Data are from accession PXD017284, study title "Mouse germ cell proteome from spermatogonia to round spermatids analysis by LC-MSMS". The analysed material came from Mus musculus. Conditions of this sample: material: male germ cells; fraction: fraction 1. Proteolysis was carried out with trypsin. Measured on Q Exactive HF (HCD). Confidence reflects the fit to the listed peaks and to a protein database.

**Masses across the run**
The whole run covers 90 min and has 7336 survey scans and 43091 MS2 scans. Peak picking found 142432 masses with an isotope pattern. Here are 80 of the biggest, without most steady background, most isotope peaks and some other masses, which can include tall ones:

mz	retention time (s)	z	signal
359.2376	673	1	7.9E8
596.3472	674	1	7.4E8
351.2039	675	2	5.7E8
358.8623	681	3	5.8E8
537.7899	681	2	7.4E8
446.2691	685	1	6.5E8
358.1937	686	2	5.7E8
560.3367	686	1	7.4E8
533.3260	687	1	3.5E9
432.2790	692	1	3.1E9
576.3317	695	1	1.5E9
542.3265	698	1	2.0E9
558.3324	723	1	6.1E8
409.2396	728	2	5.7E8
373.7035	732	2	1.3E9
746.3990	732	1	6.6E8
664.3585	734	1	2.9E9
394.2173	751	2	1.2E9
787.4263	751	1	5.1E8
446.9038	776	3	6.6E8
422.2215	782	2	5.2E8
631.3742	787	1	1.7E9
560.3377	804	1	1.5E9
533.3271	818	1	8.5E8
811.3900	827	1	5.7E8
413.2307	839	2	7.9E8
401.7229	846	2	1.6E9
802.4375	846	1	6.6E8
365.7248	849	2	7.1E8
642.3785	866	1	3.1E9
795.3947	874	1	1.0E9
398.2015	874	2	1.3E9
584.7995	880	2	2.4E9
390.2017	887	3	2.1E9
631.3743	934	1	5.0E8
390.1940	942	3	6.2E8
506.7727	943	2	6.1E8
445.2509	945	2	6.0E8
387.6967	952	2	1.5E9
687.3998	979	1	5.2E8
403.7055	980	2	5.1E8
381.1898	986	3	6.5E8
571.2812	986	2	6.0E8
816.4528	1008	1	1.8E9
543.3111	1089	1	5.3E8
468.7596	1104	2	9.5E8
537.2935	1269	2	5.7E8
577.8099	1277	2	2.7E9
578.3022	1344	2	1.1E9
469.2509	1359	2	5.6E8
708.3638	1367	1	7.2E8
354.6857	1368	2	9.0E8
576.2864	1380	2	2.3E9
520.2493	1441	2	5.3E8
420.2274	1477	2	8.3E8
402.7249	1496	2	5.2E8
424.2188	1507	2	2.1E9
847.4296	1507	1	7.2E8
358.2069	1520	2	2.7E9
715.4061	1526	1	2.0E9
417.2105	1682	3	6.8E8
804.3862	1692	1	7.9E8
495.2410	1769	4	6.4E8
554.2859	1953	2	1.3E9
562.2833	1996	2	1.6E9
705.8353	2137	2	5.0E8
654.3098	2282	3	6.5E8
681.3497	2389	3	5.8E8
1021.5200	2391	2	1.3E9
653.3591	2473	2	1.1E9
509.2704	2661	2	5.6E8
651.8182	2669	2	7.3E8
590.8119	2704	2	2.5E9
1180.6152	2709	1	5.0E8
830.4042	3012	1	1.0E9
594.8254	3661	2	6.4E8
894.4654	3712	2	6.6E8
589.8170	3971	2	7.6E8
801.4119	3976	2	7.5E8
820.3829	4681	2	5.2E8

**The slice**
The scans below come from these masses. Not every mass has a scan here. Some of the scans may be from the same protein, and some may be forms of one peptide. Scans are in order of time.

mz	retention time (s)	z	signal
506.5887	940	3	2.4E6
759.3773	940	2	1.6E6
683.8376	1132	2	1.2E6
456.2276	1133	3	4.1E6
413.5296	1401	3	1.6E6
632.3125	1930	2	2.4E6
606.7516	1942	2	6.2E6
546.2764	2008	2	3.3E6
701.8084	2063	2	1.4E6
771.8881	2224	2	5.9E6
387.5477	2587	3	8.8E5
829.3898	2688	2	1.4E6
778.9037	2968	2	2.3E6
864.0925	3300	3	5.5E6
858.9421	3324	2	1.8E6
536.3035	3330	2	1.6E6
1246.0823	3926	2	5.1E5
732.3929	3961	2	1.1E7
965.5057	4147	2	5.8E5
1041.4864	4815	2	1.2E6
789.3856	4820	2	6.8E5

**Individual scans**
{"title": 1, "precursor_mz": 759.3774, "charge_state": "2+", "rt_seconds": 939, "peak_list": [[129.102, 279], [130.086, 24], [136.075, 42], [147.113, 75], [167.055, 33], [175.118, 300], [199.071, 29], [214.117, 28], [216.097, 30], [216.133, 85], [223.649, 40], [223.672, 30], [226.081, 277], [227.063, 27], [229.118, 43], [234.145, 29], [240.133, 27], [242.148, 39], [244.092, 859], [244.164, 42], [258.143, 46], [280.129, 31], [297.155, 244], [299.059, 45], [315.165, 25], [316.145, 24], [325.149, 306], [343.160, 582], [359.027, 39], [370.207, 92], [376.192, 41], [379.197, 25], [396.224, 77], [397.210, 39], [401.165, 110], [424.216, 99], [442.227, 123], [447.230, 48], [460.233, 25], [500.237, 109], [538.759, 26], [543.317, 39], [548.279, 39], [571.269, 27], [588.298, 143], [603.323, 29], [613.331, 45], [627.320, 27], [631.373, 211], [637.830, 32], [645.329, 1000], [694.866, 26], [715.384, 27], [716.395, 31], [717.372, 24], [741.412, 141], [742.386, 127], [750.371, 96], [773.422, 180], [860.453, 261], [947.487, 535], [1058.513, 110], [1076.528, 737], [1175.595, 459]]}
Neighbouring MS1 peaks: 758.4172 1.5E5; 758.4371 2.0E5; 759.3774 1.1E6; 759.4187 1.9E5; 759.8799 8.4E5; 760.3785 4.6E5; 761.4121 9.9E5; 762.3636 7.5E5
Identified fragments: 175.118 is y1 +R, 376.192 is y4 +GGS, 447.230 is y5 +A, 548.279 is y6 +T, 645.329 is y7 +P, 773.422 is y8 +K, 860.453 is y9 +S, 947.487 is y10 +S, 1076.528 is y11 +E, 1175.595 is y12 +V, 588.298 is y12 2+, 637.830 is y13 2+ +V, 244.092 is b2 +EN, 343.160 is b3 +V, 442.227 is b4 +V, 571.269 is b5 +E, 627.320 is y7-H2O, 1058.513 is y11-H2O, 226.081 is b2-H2O, 227.063 is b2-NH3, 325.149 is b3-H2O, 424.216 is b4-H2O, 216.097 is a2, 315.165 is a3, 750.371 is precursor-H2O 2+, 214.117 is internal NV, 216.133 is internal SK, 229.118 is internal VE
Peptide: ENVVESSKPTAGGSR
Est. probability: 99%

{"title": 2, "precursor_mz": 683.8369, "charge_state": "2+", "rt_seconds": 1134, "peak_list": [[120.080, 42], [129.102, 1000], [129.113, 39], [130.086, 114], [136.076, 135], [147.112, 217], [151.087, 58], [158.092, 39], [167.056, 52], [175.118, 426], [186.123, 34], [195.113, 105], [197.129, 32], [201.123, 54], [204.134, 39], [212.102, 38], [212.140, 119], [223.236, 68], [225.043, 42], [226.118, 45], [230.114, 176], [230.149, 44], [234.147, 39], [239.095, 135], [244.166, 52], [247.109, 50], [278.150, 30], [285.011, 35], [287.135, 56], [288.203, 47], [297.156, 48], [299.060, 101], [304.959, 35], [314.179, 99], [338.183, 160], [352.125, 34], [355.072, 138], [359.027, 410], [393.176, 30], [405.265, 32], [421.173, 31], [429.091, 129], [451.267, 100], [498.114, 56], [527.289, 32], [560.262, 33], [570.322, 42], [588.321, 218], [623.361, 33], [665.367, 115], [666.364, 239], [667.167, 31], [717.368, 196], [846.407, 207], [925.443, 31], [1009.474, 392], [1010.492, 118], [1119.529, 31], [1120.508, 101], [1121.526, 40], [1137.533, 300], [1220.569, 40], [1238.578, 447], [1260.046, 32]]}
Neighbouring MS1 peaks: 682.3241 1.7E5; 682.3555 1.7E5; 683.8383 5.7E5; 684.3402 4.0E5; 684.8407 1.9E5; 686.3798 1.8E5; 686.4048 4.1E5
Identified fragments: 175.118 is y1 +R, 338.183 is y2 +Y, 451.267 is y3 +I, 588.321 is y4 +H, 717.368 is y5 +E, 846.407 is y6 +E, 1009.474 is y7 +Y, 1137.533 is y8 +Q, 1238.578 is y9 +T, 230.149 is b2 +KT, 158.092 is y1-NH3, 1119.529 is y8-H2O, 1120.508 is y8-NH3, 560.262 is y8-H2O 2+, 1220.569 is y9-H2O, 212.140 is b2-H2O, 212.102 is internal TQ-H2O, 230.114 is internal TQ, 393.176 is internal TQY, 421.173 is internal QYE, 129.113 is Imm-R, 136.076 is Imm-Y
Peptide: KTQYEEHIYR
Est. probability: 99%

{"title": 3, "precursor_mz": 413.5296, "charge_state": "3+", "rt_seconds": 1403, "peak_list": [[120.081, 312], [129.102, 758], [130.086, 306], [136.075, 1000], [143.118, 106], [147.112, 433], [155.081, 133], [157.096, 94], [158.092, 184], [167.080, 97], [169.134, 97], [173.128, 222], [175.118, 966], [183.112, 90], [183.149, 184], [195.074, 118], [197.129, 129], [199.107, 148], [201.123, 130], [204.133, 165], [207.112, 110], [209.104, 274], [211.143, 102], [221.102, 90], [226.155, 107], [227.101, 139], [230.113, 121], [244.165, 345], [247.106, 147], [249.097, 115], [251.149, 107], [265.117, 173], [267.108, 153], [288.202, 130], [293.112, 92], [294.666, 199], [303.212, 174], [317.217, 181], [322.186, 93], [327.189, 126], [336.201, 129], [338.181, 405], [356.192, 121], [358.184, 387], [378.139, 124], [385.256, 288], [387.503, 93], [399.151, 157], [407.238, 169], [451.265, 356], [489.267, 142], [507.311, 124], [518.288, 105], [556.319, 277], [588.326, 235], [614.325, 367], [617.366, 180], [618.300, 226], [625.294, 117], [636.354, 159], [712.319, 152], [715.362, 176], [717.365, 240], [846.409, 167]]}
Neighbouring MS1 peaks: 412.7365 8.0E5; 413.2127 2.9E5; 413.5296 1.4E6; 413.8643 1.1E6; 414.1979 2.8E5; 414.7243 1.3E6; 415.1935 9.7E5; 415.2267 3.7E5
Relative to scan 2, this peptide measures about 128.09 Da lighter. Recurring here: scan 2's y1, y2, y3, y4, y5 and y6.
Identified fragments: 175.118 is y1 +R, 338.181 is y2 +Y, 451.265 is y3 +I, 588.326 is y4 +H, 294.666 is y4 2+, 717.365 is y5 +E, 846.409 is y6 +E, 230.113 is b2 +TQ, 158.092 is y1-NH3, 136.075 is Imm-Y
Peptide: TQYEEHIYR
Est. probability: 99%

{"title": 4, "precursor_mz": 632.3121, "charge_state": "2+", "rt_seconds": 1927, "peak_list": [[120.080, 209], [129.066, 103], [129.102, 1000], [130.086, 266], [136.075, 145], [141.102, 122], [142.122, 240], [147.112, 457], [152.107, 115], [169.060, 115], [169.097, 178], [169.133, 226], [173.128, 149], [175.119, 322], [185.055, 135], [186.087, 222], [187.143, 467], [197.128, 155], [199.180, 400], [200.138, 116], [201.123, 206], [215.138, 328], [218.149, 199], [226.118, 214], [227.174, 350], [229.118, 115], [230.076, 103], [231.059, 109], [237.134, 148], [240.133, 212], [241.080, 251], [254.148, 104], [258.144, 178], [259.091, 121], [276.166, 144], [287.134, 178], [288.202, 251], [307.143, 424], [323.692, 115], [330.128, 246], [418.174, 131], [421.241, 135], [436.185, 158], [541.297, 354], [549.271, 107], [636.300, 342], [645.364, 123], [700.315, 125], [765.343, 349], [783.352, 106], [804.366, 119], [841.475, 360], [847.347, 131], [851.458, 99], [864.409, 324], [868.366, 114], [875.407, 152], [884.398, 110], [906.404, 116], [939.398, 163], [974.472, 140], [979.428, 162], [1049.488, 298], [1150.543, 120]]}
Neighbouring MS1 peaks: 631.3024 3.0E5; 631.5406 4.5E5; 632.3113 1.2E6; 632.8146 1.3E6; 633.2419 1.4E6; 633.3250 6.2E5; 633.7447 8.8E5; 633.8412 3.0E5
Identified fragments: 147.112 is y1 +K, 307.143 is y2 +C[Carbamidomethyl], 436.185 is y3 +E, 549.271 is y4 +L, 636.300 is y5 +S, 765.343 is y6 +E, 864.409 is y7 +V, 1049.488 is y9 +GQ, 1150.543 is y10 +T, 215.138 is b2 +LT, 129.102 is y1-H2O, 130.086 is y1-NH3, 418.174 is y3-H2O, 197.128 is b2-H2O, 254.148 is b3-H2O, 187.143 is a2, 287.134 is internal TGQ
Peptide: LTGQVESLEC[Carbamidomethyl]K
Est. probability: 99%

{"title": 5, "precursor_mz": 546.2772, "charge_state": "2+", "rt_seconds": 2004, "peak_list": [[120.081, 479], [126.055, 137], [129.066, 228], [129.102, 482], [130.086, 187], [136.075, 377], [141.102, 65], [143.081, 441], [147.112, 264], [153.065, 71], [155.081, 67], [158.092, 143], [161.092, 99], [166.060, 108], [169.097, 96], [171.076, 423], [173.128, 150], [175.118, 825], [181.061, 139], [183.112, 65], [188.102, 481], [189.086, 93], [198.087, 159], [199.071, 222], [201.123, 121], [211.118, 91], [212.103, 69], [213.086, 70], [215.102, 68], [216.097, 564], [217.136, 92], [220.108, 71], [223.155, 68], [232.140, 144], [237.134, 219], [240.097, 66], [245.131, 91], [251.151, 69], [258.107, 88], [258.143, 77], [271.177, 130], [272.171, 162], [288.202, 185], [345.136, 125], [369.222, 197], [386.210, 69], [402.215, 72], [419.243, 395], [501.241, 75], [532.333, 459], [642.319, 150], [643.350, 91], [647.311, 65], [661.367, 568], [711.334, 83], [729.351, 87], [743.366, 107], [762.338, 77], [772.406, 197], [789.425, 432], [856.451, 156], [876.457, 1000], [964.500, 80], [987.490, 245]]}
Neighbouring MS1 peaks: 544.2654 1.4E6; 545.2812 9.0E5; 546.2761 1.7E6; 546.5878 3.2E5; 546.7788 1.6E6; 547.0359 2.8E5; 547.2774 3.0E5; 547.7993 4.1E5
Identified fragments: 175.118 is y1 +R, 288.202 is y2 +L, 419.243 is y3 +M, 661.367 is y5 +EI, 789.425 is y6 +Q, 876.457 is y7 +S, 216.097 is b2 +NT, 158.092 is y1-NH3, 271.177 is y2-NH3, 402.215 is y3-NH3, 772.406 is y6-NH3, 386.210 is y6-H2O 2+, 198.087 is b2-H2O, 199.071 is b2-NH3, 188.102 is a2, 161.092 is internal TS-CO, 171.076 is internal TS-H2O, 189.086 is internal TS, 217.136 is internal IM-CO, 240.097 is internal QE-H2O, 245.131 is internal IM, 258.107 is internal QE
Peptide: NTSQEIMLR
Est. probability: 99%
Looks chimeric with: ARPTTDSFDDYPPR/3 at m/z 546.59, with 272.171 is y2, 369.222 is y3, 642.319 is b6, 647.311 is y5, 729.351 is b7, 762.338 is y6

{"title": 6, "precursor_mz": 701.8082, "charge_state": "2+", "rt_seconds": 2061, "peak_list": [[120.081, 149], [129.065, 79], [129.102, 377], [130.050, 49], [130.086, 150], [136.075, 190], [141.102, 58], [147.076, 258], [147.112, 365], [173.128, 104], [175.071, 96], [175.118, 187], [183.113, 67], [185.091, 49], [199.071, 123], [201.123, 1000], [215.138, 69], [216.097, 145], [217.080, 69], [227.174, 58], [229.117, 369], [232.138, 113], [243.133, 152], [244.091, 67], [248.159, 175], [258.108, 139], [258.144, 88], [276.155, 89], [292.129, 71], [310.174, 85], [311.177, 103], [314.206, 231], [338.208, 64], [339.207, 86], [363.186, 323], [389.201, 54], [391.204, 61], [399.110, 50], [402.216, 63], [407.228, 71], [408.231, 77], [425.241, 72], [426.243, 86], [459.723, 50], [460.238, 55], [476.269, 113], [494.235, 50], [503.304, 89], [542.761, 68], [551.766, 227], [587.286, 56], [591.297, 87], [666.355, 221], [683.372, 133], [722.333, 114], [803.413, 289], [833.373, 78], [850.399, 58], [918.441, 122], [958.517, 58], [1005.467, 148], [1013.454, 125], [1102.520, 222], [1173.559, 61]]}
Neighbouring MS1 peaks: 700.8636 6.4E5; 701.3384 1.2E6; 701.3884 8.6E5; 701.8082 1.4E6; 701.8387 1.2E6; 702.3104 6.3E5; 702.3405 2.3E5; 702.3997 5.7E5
Identified fragments: 147.112 is y1 +K, 248.159 is y2 +T, 363.186 is y3 +D, 476.269 is y4 +I, 591.297 is y5 +D, 722.333 is y6 +M, 850.399 is y7 +Q, 1013.454 is y8 +Y, 175.071 is b2 +SS, 129.102 is y1-H2O, 130.086 is y1-NH3, 833.373 is y7-NH3, 244.091 is b3-H2O, 147.076 is a2, 136.075 is Imm-Y
Peptide: SSSQYQMDIDTK
Est. probability: 99%

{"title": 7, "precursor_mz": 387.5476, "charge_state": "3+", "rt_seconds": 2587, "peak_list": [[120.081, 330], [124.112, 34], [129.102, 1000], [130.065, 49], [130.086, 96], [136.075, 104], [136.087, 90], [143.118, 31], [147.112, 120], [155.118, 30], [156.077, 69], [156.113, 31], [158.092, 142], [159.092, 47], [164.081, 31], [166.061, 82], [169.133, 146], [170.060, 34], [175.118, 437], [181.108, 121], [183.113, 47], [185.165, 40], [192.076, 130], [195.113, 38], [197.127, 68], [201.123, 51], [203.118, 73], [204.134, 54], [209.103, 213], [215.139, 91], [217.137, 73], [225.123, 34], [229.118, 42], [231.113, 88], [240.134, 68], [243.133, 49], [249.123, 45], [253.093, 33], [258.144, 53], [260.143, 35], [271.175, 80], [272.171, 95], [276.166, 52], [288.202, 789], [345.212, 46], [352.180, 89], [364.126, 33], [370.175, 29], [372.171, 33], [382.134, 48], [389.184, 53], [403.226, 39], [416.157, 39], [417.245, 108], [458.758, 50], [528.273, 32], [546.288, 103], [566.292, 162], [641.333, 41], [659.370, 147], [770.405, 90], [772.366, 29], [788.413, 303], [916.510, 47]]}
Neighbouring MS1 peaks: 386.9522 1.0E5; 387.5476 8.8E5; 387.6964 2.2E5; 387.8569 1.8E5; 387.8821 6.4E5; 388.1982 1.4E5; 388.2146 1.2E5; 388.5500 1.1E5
Identified fragments: 175.118 is y1 +R, 288.202 is y2 +I, 417.245 is y3 +E, 546.288 is y4 +E, 659.370 is y5 +L, 788.413 is y6 +E, 916.510 is y7 +K, 458.758 is y7 2+, 158.092 is y1-NH3, 271.175 is y2-NH3, 528.273 is y4-H2O, 770.405 is y6-H2O, 217.137 is a2, 389.184 is internal MKE
Peptide: LMKELEEIR
Est. probability: 99%

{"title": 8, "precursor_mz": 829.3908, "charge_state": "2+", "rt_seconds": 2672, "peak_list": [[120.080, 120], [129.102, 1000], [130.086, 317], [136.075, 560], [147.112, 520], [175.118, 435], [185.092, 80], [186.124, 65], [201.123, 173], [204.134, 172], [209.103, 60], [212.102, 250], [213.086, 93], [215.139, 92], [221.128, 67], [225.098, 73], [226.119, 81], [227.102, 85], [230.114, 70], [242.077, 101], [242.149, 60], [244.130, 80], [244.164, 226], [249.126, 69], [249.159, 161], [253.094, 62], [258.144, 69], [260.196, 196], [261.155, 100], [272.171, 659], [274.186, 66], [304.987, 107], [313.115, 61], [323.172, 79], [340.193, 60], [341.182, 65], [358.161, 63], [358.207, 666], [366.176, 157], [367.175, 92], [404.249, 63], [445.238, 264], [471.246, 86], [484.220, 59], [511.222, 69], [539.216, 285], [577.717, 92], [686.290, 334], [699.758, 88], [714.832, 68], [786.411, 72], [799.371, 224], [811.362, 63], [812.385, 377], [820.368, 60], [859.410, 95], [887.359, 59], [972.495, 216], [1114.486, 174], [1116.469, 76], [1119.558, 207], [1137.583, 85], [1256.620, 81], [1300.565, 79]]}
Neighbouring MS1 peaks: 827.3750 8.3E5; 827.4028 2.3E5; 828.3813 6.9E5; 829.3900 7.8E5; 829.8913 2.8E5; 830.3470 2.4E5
Identified fragments: 147.112 is y1 +K, 261.155 is y2 +N, 358.207 is y3 +P, 445.238 is y4 +S, 859.410 is y8, 972.495 is y9 +L, 1119.558 is y10 +F, 1256.620 is y11 +H, 539.216 is b6, 686.290 is b7 +F, 799.371 is b8 +L, 1114.486 is b11 +GEE, 1300.565 is b13 +VS, 129.102 is y1-H2O, 130.086 is y1-NH3, 244.130 is y2-NH3, 341.182 is y3-NH3, 242.077 is b3-H2O, 313.115 is b4-H2O, 484.220 is b10-H2O 2+, 511.222 is a6, 212.102 is internal SAA-H2O, 230.114 is internal SAA, 358.161 is internal EEV, 120.080 is Imm-F
Peptide: DGSAAHFLGEEVSPNK
Est. probability: 99%

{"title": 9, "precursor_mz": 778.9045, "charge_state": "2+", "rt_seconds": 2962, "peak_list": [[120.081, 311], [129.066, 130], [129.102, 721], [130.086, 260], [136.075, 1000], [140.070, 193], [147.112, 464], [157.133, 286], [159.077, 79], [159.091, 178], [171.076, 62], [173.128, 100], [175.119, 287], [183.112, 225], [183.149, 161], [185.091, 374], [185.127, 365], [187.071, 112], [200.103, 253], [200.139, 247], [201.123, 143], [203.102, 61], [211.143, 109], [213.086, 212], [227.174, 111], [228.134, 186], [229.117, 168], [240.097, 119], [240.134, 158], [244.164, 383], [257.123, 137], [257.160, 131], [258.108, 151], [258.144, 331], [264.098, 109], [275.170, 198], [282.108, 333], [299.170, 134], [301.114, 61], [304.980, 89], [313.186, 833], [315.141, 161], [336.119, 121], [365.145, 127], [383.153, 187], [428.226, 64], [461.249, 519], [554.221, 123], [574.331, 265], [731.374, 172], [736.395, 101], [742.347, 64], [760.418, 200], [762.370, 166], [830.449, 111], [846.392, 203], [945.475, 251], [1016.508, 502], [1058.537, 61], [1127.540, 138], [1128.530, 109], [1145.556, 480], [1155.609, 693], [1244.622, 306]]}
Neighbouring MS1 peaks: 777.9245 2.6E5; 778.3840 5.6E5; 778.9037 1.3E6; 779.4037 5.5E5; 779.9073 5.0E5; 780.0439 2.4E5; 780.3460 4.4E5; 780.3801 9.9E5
Identified fragments: 147.112 is y1 +K, 275.170 is y2 +Q, 461.249 is y3 +W, 574.331 is y4 +L, 830.449 is y6 +QQ, 1016.508 is y8 +GE, 1145.556 is y9 +E, 1244.622 is y10 +V, 185.127 is b2 +LA, 313.186 is b3 +Q, 129.102 is y1-H2O, 130.086 is y1-NH3, 257.160 is y2-H2O, 258.144 is y2-NH3, 1127.540 is y9-H2O, 1128.530 is y9-NH3, 157.133 is a2, 299.170 is internal AQV, 428.226 is internal QLW, 159.091 is Imm-W
Peptide: LAQVEGEQQLWQK
Est. probability: 99%

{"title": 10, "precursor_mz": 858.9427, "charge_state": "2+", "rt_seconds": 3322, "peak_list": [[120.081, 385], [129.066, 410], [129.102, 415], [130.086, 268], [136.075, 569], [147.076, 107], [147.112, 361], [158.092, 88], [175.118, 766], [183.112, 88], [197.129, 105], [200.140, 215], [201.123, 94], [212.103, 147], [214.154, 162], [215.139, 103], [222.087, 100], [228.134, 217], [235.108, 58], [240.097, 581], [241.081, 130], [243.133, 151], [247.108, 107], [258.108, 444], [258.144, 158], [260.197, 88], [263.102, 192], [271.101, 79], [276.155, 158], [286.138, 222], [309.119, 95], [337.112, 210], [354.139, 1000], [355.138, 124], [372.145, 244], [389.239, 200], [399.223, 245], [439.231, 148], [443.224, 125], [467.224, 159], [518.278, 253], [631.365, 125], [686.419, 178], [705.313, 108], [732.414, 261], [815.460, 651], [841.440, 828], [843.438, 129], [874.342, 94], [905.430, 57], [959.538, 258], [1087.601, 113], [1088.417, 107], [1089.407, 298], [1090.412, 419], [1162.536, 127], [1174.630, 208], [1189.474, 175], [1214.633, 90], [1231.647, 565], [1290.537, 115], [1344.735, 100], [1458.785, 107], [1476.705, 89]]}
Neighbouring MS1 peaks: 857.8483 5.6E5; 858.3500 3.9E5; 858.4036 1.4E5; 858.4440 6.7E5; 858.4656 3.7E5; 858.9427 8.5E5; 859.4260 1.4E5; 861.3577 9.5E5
Identified fragments: 147.112 is y1 +K, 276.155 is y2 +E, 389.239 is y3 +L, 518.278 is y4 +E, 631.365 is y5 +L, 732.414 is y6 +T, 959.538 is y8 +VQ, 1087.601 is y9 +Q, 1174.630 is y10 +S, 1231.647 is y11 +G, 1344.735 is y12 +L, 1458.785 is y13 +N, 258.108 is b2 +EQ, 129.102 is y1-H2O, 130.086 is y1-NH3, 258.144 is y2-H2O, 843.438 is y7-NH3, 1214.633 is y11-NH3, 240.097 is b2-H2O, 241.081 is b2-NH3, 354.139 is b3-H2O, 467.224 is b4-H2O, 443.224 is internal SQVQ
Peptide: EQNLGSQVQTLELEK picked at isotope +1
Est. probability: 99%

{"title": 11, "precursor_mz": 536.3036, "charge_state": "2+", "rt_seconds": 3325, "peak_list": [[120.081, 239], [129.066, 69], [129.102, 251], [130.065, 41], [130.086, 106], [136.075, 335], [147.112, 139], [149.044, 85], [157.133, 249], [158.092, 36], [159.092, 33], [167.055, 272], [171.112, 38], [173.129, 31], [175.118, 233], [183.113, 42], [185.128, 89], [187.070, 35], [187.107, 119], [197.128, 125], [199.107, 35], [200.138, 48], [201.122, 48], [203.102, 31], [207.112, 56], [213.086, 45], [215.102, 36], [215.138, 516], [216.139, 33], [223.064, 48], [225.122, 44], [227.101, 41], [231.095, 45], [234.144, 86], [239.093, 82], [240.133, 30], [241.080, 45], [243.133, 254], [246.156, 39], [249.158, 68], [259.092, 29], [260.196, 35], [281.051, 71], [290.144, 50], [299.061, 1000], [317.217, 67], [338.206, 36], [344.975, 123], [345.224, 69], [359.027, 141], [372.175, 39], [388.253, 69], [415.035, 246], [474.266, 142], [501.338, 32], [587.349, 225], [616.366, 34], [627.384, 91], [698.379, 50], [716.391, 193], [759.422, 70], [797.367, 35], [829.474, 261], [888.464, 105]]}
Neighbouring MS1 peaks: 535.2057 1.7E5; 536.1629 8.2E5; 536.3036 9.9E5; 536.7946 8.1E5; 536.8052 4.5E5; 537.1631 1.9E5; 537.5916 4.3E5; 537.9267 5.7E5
Identified fragments: 175.118 is y1 +R, 246.156 is y2 +A, 345.224 is y3 +V, 474.266 is y4 +E, 587.349 is y5 +I, 716.391 is y6 +E, 829.474 is y7 +L, 243.133 is b2 +EI, 158.092 is y1-NH3, 698.379 is y6-H2O, 225.122 is b2-H2O, 338.206 is b3-H2O, 215.138 is a2, 372.175 is internal EIE, 216.139 is a2 iso1
Peptide: EILEIEVAR
Est. probability: 99%
Looks chimeric with: ALEEELAGLK/2 at m/z 536.80, with 147.112 is y1, 185.128 is b2, 260.196 is y2, 317.217 is y3, 388.253 is y4, 501.338 is y5, 759.422 is y7, 888.464 is y8

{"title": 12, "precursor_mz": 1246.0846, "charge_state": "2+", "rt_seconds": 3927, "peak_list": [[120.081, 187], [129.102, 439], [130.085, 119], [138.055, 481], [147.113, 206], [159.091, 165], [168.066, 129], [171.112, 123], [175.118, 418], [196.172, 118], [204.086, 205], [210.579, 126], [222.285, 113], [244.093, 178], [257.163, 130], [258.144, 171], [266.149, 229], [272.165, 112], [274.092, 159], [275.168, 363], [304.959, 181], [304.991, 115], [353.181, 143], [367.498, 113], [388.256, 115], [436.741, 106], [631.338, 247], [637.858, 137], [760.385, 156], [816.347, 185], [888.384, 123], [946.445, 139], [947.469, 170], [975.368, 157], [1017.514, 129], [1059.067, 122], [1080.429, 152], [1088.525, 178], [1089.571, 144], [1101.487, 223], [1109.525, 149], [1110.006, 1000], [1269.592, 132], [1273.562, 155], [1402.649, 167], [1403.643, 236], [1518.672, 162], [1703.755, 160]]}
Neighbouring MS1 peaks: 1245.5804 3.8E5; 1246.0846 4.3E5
Identified fragments: none made
Peptide: none found

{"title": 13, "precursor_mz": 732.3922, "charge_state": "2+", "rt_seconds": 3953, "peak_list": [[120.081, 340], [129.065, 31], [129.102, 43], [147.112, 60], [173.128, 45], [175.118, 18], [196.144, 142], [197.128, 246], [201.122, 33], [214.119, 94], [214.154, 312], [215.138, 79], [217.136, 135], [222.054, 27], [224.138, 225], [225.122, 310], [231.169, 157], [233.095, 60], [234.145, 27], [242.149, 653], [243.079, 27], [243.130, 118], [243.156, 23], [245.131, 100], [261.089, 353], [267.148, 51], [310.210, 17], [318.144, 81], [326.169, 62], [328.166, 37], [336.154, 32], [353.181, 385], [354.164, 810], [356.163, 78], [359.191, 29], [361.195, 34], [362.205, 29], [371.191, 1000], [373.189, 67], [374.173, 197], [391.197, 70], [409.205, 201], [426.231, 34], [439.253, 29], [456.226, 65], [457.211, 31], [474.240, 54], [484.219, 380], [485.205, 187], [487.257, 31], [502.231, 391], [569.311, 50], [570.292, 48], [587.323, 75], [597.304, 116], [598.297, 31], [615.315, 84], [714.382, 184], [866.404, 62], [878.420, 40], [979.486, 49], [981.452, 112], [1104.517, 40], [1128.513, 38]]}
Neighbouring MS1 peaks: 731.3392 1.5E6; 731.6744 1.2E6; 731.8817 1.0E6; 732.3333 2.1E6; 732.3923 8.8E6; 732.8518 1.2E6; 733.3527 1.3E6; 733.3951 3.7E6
Identified fragments: none made
Peptide: unknown

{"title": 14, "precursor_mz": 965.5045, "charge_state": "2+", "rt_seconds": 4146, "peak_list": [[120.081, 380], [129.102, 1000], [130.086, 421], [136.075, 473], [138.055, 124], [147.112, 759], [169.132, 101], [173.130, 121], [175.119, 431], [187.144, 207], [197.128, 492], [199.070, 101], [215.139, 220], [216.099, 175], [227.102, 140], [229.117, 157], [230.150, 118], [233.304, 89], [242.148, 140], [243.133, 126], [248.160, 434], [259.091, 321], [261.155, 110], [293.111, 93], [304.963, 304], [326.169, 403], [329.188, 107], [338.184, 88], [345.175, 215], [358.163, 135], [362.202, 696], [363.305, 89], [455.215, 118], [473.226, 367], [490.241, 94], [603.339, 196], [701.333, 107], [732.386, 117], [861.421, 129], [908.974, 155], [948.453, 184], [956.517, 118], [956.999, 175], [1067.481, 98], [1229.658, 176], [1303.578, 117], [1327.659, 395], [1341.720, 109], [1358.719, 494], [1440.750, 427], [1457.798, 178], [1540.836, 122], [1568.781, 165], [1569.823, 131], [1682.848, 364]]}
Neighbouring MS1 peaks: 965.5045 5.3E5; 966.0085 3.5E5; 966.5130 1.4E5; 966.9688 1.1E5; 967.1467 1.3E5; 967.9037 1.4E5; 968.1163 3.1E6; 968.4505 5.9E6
Identified fragments: 147.112 is y1 +K, 248.160 is y2 +T, 362.202 is y3 +N, 603.339 is y5 +LQ, 732.386 is y6 +E, 861.421 is y7 +E, 1358.719 is y11, 1457.798 is y12 +V, 908.974 is y15 2+ +TEE, 215.139 is b2 +LT, 473.226 is b4 +EE, 701.333 is b6 +VE, 1327.659 is b11, 1440.750 is b12 +L, 1682.848 is b14 +QN, 129.102 is y1-H2O, 130.086 is y1-NH3, 230.150 is y2-H2O, 345.175 is y3-NH3, 1341.720 is y11-NH3, 1569.823 is y13-NH3, 197.128 is b2-H2O, 326.169 is b3-H2O, 455.215 is b4-H2O, 187.144 is a2, 956.517 is precursor-H2O 2+, 956.999 is precursor-NH3 2+, 216.099 is internal NT, 229.117 is internal EV, 242.148 is internal LQ, 243.133 is internal EL, 259.091 is internal EE
Peptide: LTEEVEVLREELQNTK
Est. probability: 99%

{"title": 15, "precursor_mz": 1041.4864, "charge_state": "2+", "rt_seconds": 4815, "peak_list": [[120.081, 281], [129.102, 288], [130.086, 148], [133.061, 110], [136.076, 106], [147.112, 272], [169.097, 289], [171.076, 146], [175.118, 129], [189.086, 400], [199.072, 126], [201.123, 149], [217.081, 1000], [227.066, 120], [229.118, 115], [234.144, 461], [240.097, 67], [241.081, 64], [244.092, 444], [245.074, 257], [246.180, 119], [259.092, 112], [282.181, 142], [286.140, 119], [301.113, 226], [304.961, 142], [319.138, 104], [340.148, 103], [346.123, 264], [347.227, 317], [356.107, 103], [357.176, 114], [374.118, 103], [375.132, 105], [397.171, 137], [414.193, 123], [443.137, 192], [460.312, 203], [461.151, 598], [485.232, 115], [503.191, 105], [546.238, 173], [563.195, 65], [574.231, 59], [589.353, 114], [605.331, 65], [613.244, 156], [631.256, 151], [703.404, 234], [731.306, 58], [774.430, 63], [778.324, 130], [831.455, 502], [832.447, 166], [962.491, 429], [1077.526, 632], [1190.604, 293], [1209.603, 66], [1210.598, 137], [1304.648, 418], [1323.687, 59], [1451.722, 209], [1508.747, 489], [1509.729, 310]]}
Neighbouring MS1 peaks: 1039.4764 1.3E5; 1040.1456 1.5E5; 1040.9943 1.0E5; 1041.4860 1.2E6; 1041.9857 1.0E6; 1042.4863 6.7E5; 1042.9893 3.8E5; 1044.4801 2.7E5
Identified fragments: 147.112 is y1 +K, 234.144 is y2 +S, 347.227 is y3 +L, 460.312 is y4 +L, 589.353 is y5 +E, 774.430 is y7 +AN, 831.455 is y8 +G, 962.491 is y9 +M, 1077.526 is y10 +D, 1190.604 is y11 +L, 1304.648 is y12 +N, 1451.722 is y13 +F, 1508.747 is y14 +G, 217.081 is b2 +SE, 346.123 is b3 +E, 461.151 is b4 +D, 574.231 is b5 +L, 631.256 is b6 +G, 778.324 is b7 +F, 129.102 is y1-H2O, 130.086 is y1-NH3, 199.072 is b2-H2O, 443.137 is b4-H2O, 613.244 is b6-H2O, 189.086 is a2, 546.238 is a5, 201.123 is internal LS, 227.066 is internal ED-H2O, 229.118 is internal DL, 241.081 is internal EE-H2O, 244.092 is internal NE, 245.074 is internal ED, 259.092 is internal EE, 286.140 is internal DLG, 319.138 is internal GFN, 356.107 is internal EED-H2O, 357.176 is internal NEL, 374.118 is internal EED, 375.132 is internal DMGA, 120.081 is Imm-F
Peptide: SEEDLGFNLDMGANELLSK
Est. probability: 99%

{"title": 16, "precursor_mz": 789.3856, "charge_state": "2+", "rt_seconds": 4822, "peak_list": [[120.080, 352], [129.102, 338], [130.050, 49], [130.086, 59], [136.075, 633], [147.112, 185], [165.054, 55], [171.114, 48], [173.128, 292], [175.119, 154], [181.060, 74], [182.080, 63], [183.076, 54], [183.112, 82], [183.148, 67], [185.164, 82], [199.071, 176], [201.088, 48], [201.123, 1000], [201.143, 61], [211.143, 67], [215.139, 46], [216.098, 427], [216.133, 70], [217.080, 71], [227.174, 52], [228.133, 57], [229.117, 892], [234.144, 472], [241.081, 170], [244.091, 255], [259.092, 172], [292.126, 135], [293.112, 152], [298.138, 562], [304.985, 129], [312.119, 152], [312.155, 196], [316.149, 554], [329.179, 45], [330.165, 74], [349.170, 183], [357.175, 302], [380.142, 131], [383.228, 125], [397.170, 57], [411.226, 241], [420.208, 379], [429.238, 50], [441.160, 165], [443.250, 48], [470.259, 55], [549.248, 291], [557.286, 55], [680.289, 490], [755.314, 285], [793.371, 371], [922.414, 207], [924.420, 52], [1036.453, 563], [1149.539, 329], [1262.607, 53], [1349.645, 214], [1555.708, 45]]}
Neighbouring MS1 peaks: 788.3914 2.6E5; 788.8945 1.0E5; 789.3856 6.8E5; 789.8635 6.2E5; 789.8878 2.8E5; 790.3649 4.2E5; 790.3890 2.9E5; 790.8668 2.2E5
Identified fragments: 147.112 is y1 +K, 234.144 is y2 +S, 349.170 is y3 +D, 420.208 is y4 +A, 549.248 is y5 +E, 680.289 is y6 +M, 793.371 is y7 +I, 922.414 is y8 +E, 1036.453 is y9 +N, 1149.539 is y10 +L, 1349.645 is y12 +SL, 229.117 is b2 +VE, 316.149 is b3 +S, 129.102 is y1-H2O, 130.086 is y1-NH3, 216.133 is y2-H2O, 298.138 is b3-H2O, 411.226 is b4-H2O, 201.123 is a2, 199.071 is internal ES-H2O, 216.098 is internal NE-CO, 217.080 is internal ES, 227.174 is internal LL, 228.133 is internal LN, 244.091 is internal NE, 312.155 is internal ESL-H2O, 330.165 is internal ESL, 357.175 is internal LNE, 443.250 is internal ESLL, 470.259 is internal LLNE
Peptide: VESLLNEIMEADSK
Est. probability: 99%

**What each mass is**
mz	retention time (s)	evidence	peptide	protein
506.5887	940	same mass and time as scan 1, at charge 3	ENVVESSKPTAGGSR	Cenpf
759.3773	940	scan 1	ENVVESSKPTAGGSR	Cenpf
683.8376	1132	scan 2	KTQYEEHIYR	Sin3a
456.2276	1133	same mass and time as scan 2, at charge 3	KTQYEEHIYR	Sin3a
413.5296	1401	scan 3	TQYEEHIYR	Sin3a
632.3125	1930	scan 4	LTGQVESLEC[Carbamidomethyl]K	Cenpf
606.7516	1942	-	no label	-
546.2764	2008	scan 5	NTSQEIMLR	Cenpf
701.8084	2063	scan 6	SSSQYQMDIDTK	Cenpf
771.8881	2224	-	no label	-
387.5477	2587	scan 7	LMKELEEIR	Ube2l3
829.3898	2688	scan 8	DGSAAHFLGEEVSPNK	Cenpf
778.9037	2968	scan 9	LAQVEGEQQLWQK	Cenpf
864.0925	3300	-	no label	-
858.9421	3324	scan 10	EQNLGSQVQTLELEK picked at isotope +1	Cenpf
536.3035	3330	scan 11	EILEIEVAR	Cenpf
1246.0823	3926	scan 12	no label	-
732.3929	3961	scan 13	no label	-
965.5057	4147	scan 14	LTEEVEVLREELQNTK	Cenpf
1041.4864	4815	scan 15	SEEDLGFNLDMGANELLSK	Cenpf
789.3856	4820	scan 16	VESLLNEIMEADSK	Cenpf

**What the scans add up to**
- Scans 1, 4, 5, 6, 8, 9, 10, 11, 14, 15 and 16: 11 peptides of Centromere protein F (Cenpf, E9Q3P4). These scans cover residues 235-250, 523-531, 720-730, 1193-1204, 1797-1810, 1862-1880, 2465-2479, 2538-2550, 2643-2658, 2762-2770 and 2913-2927 of its 2997 residues.
- Scans 2 and 3: 2 peptides of Paired amphipathic helix protein Sin3a (Sin3a, Q60520). These scans cover residues 603-612 of its 1274 residues.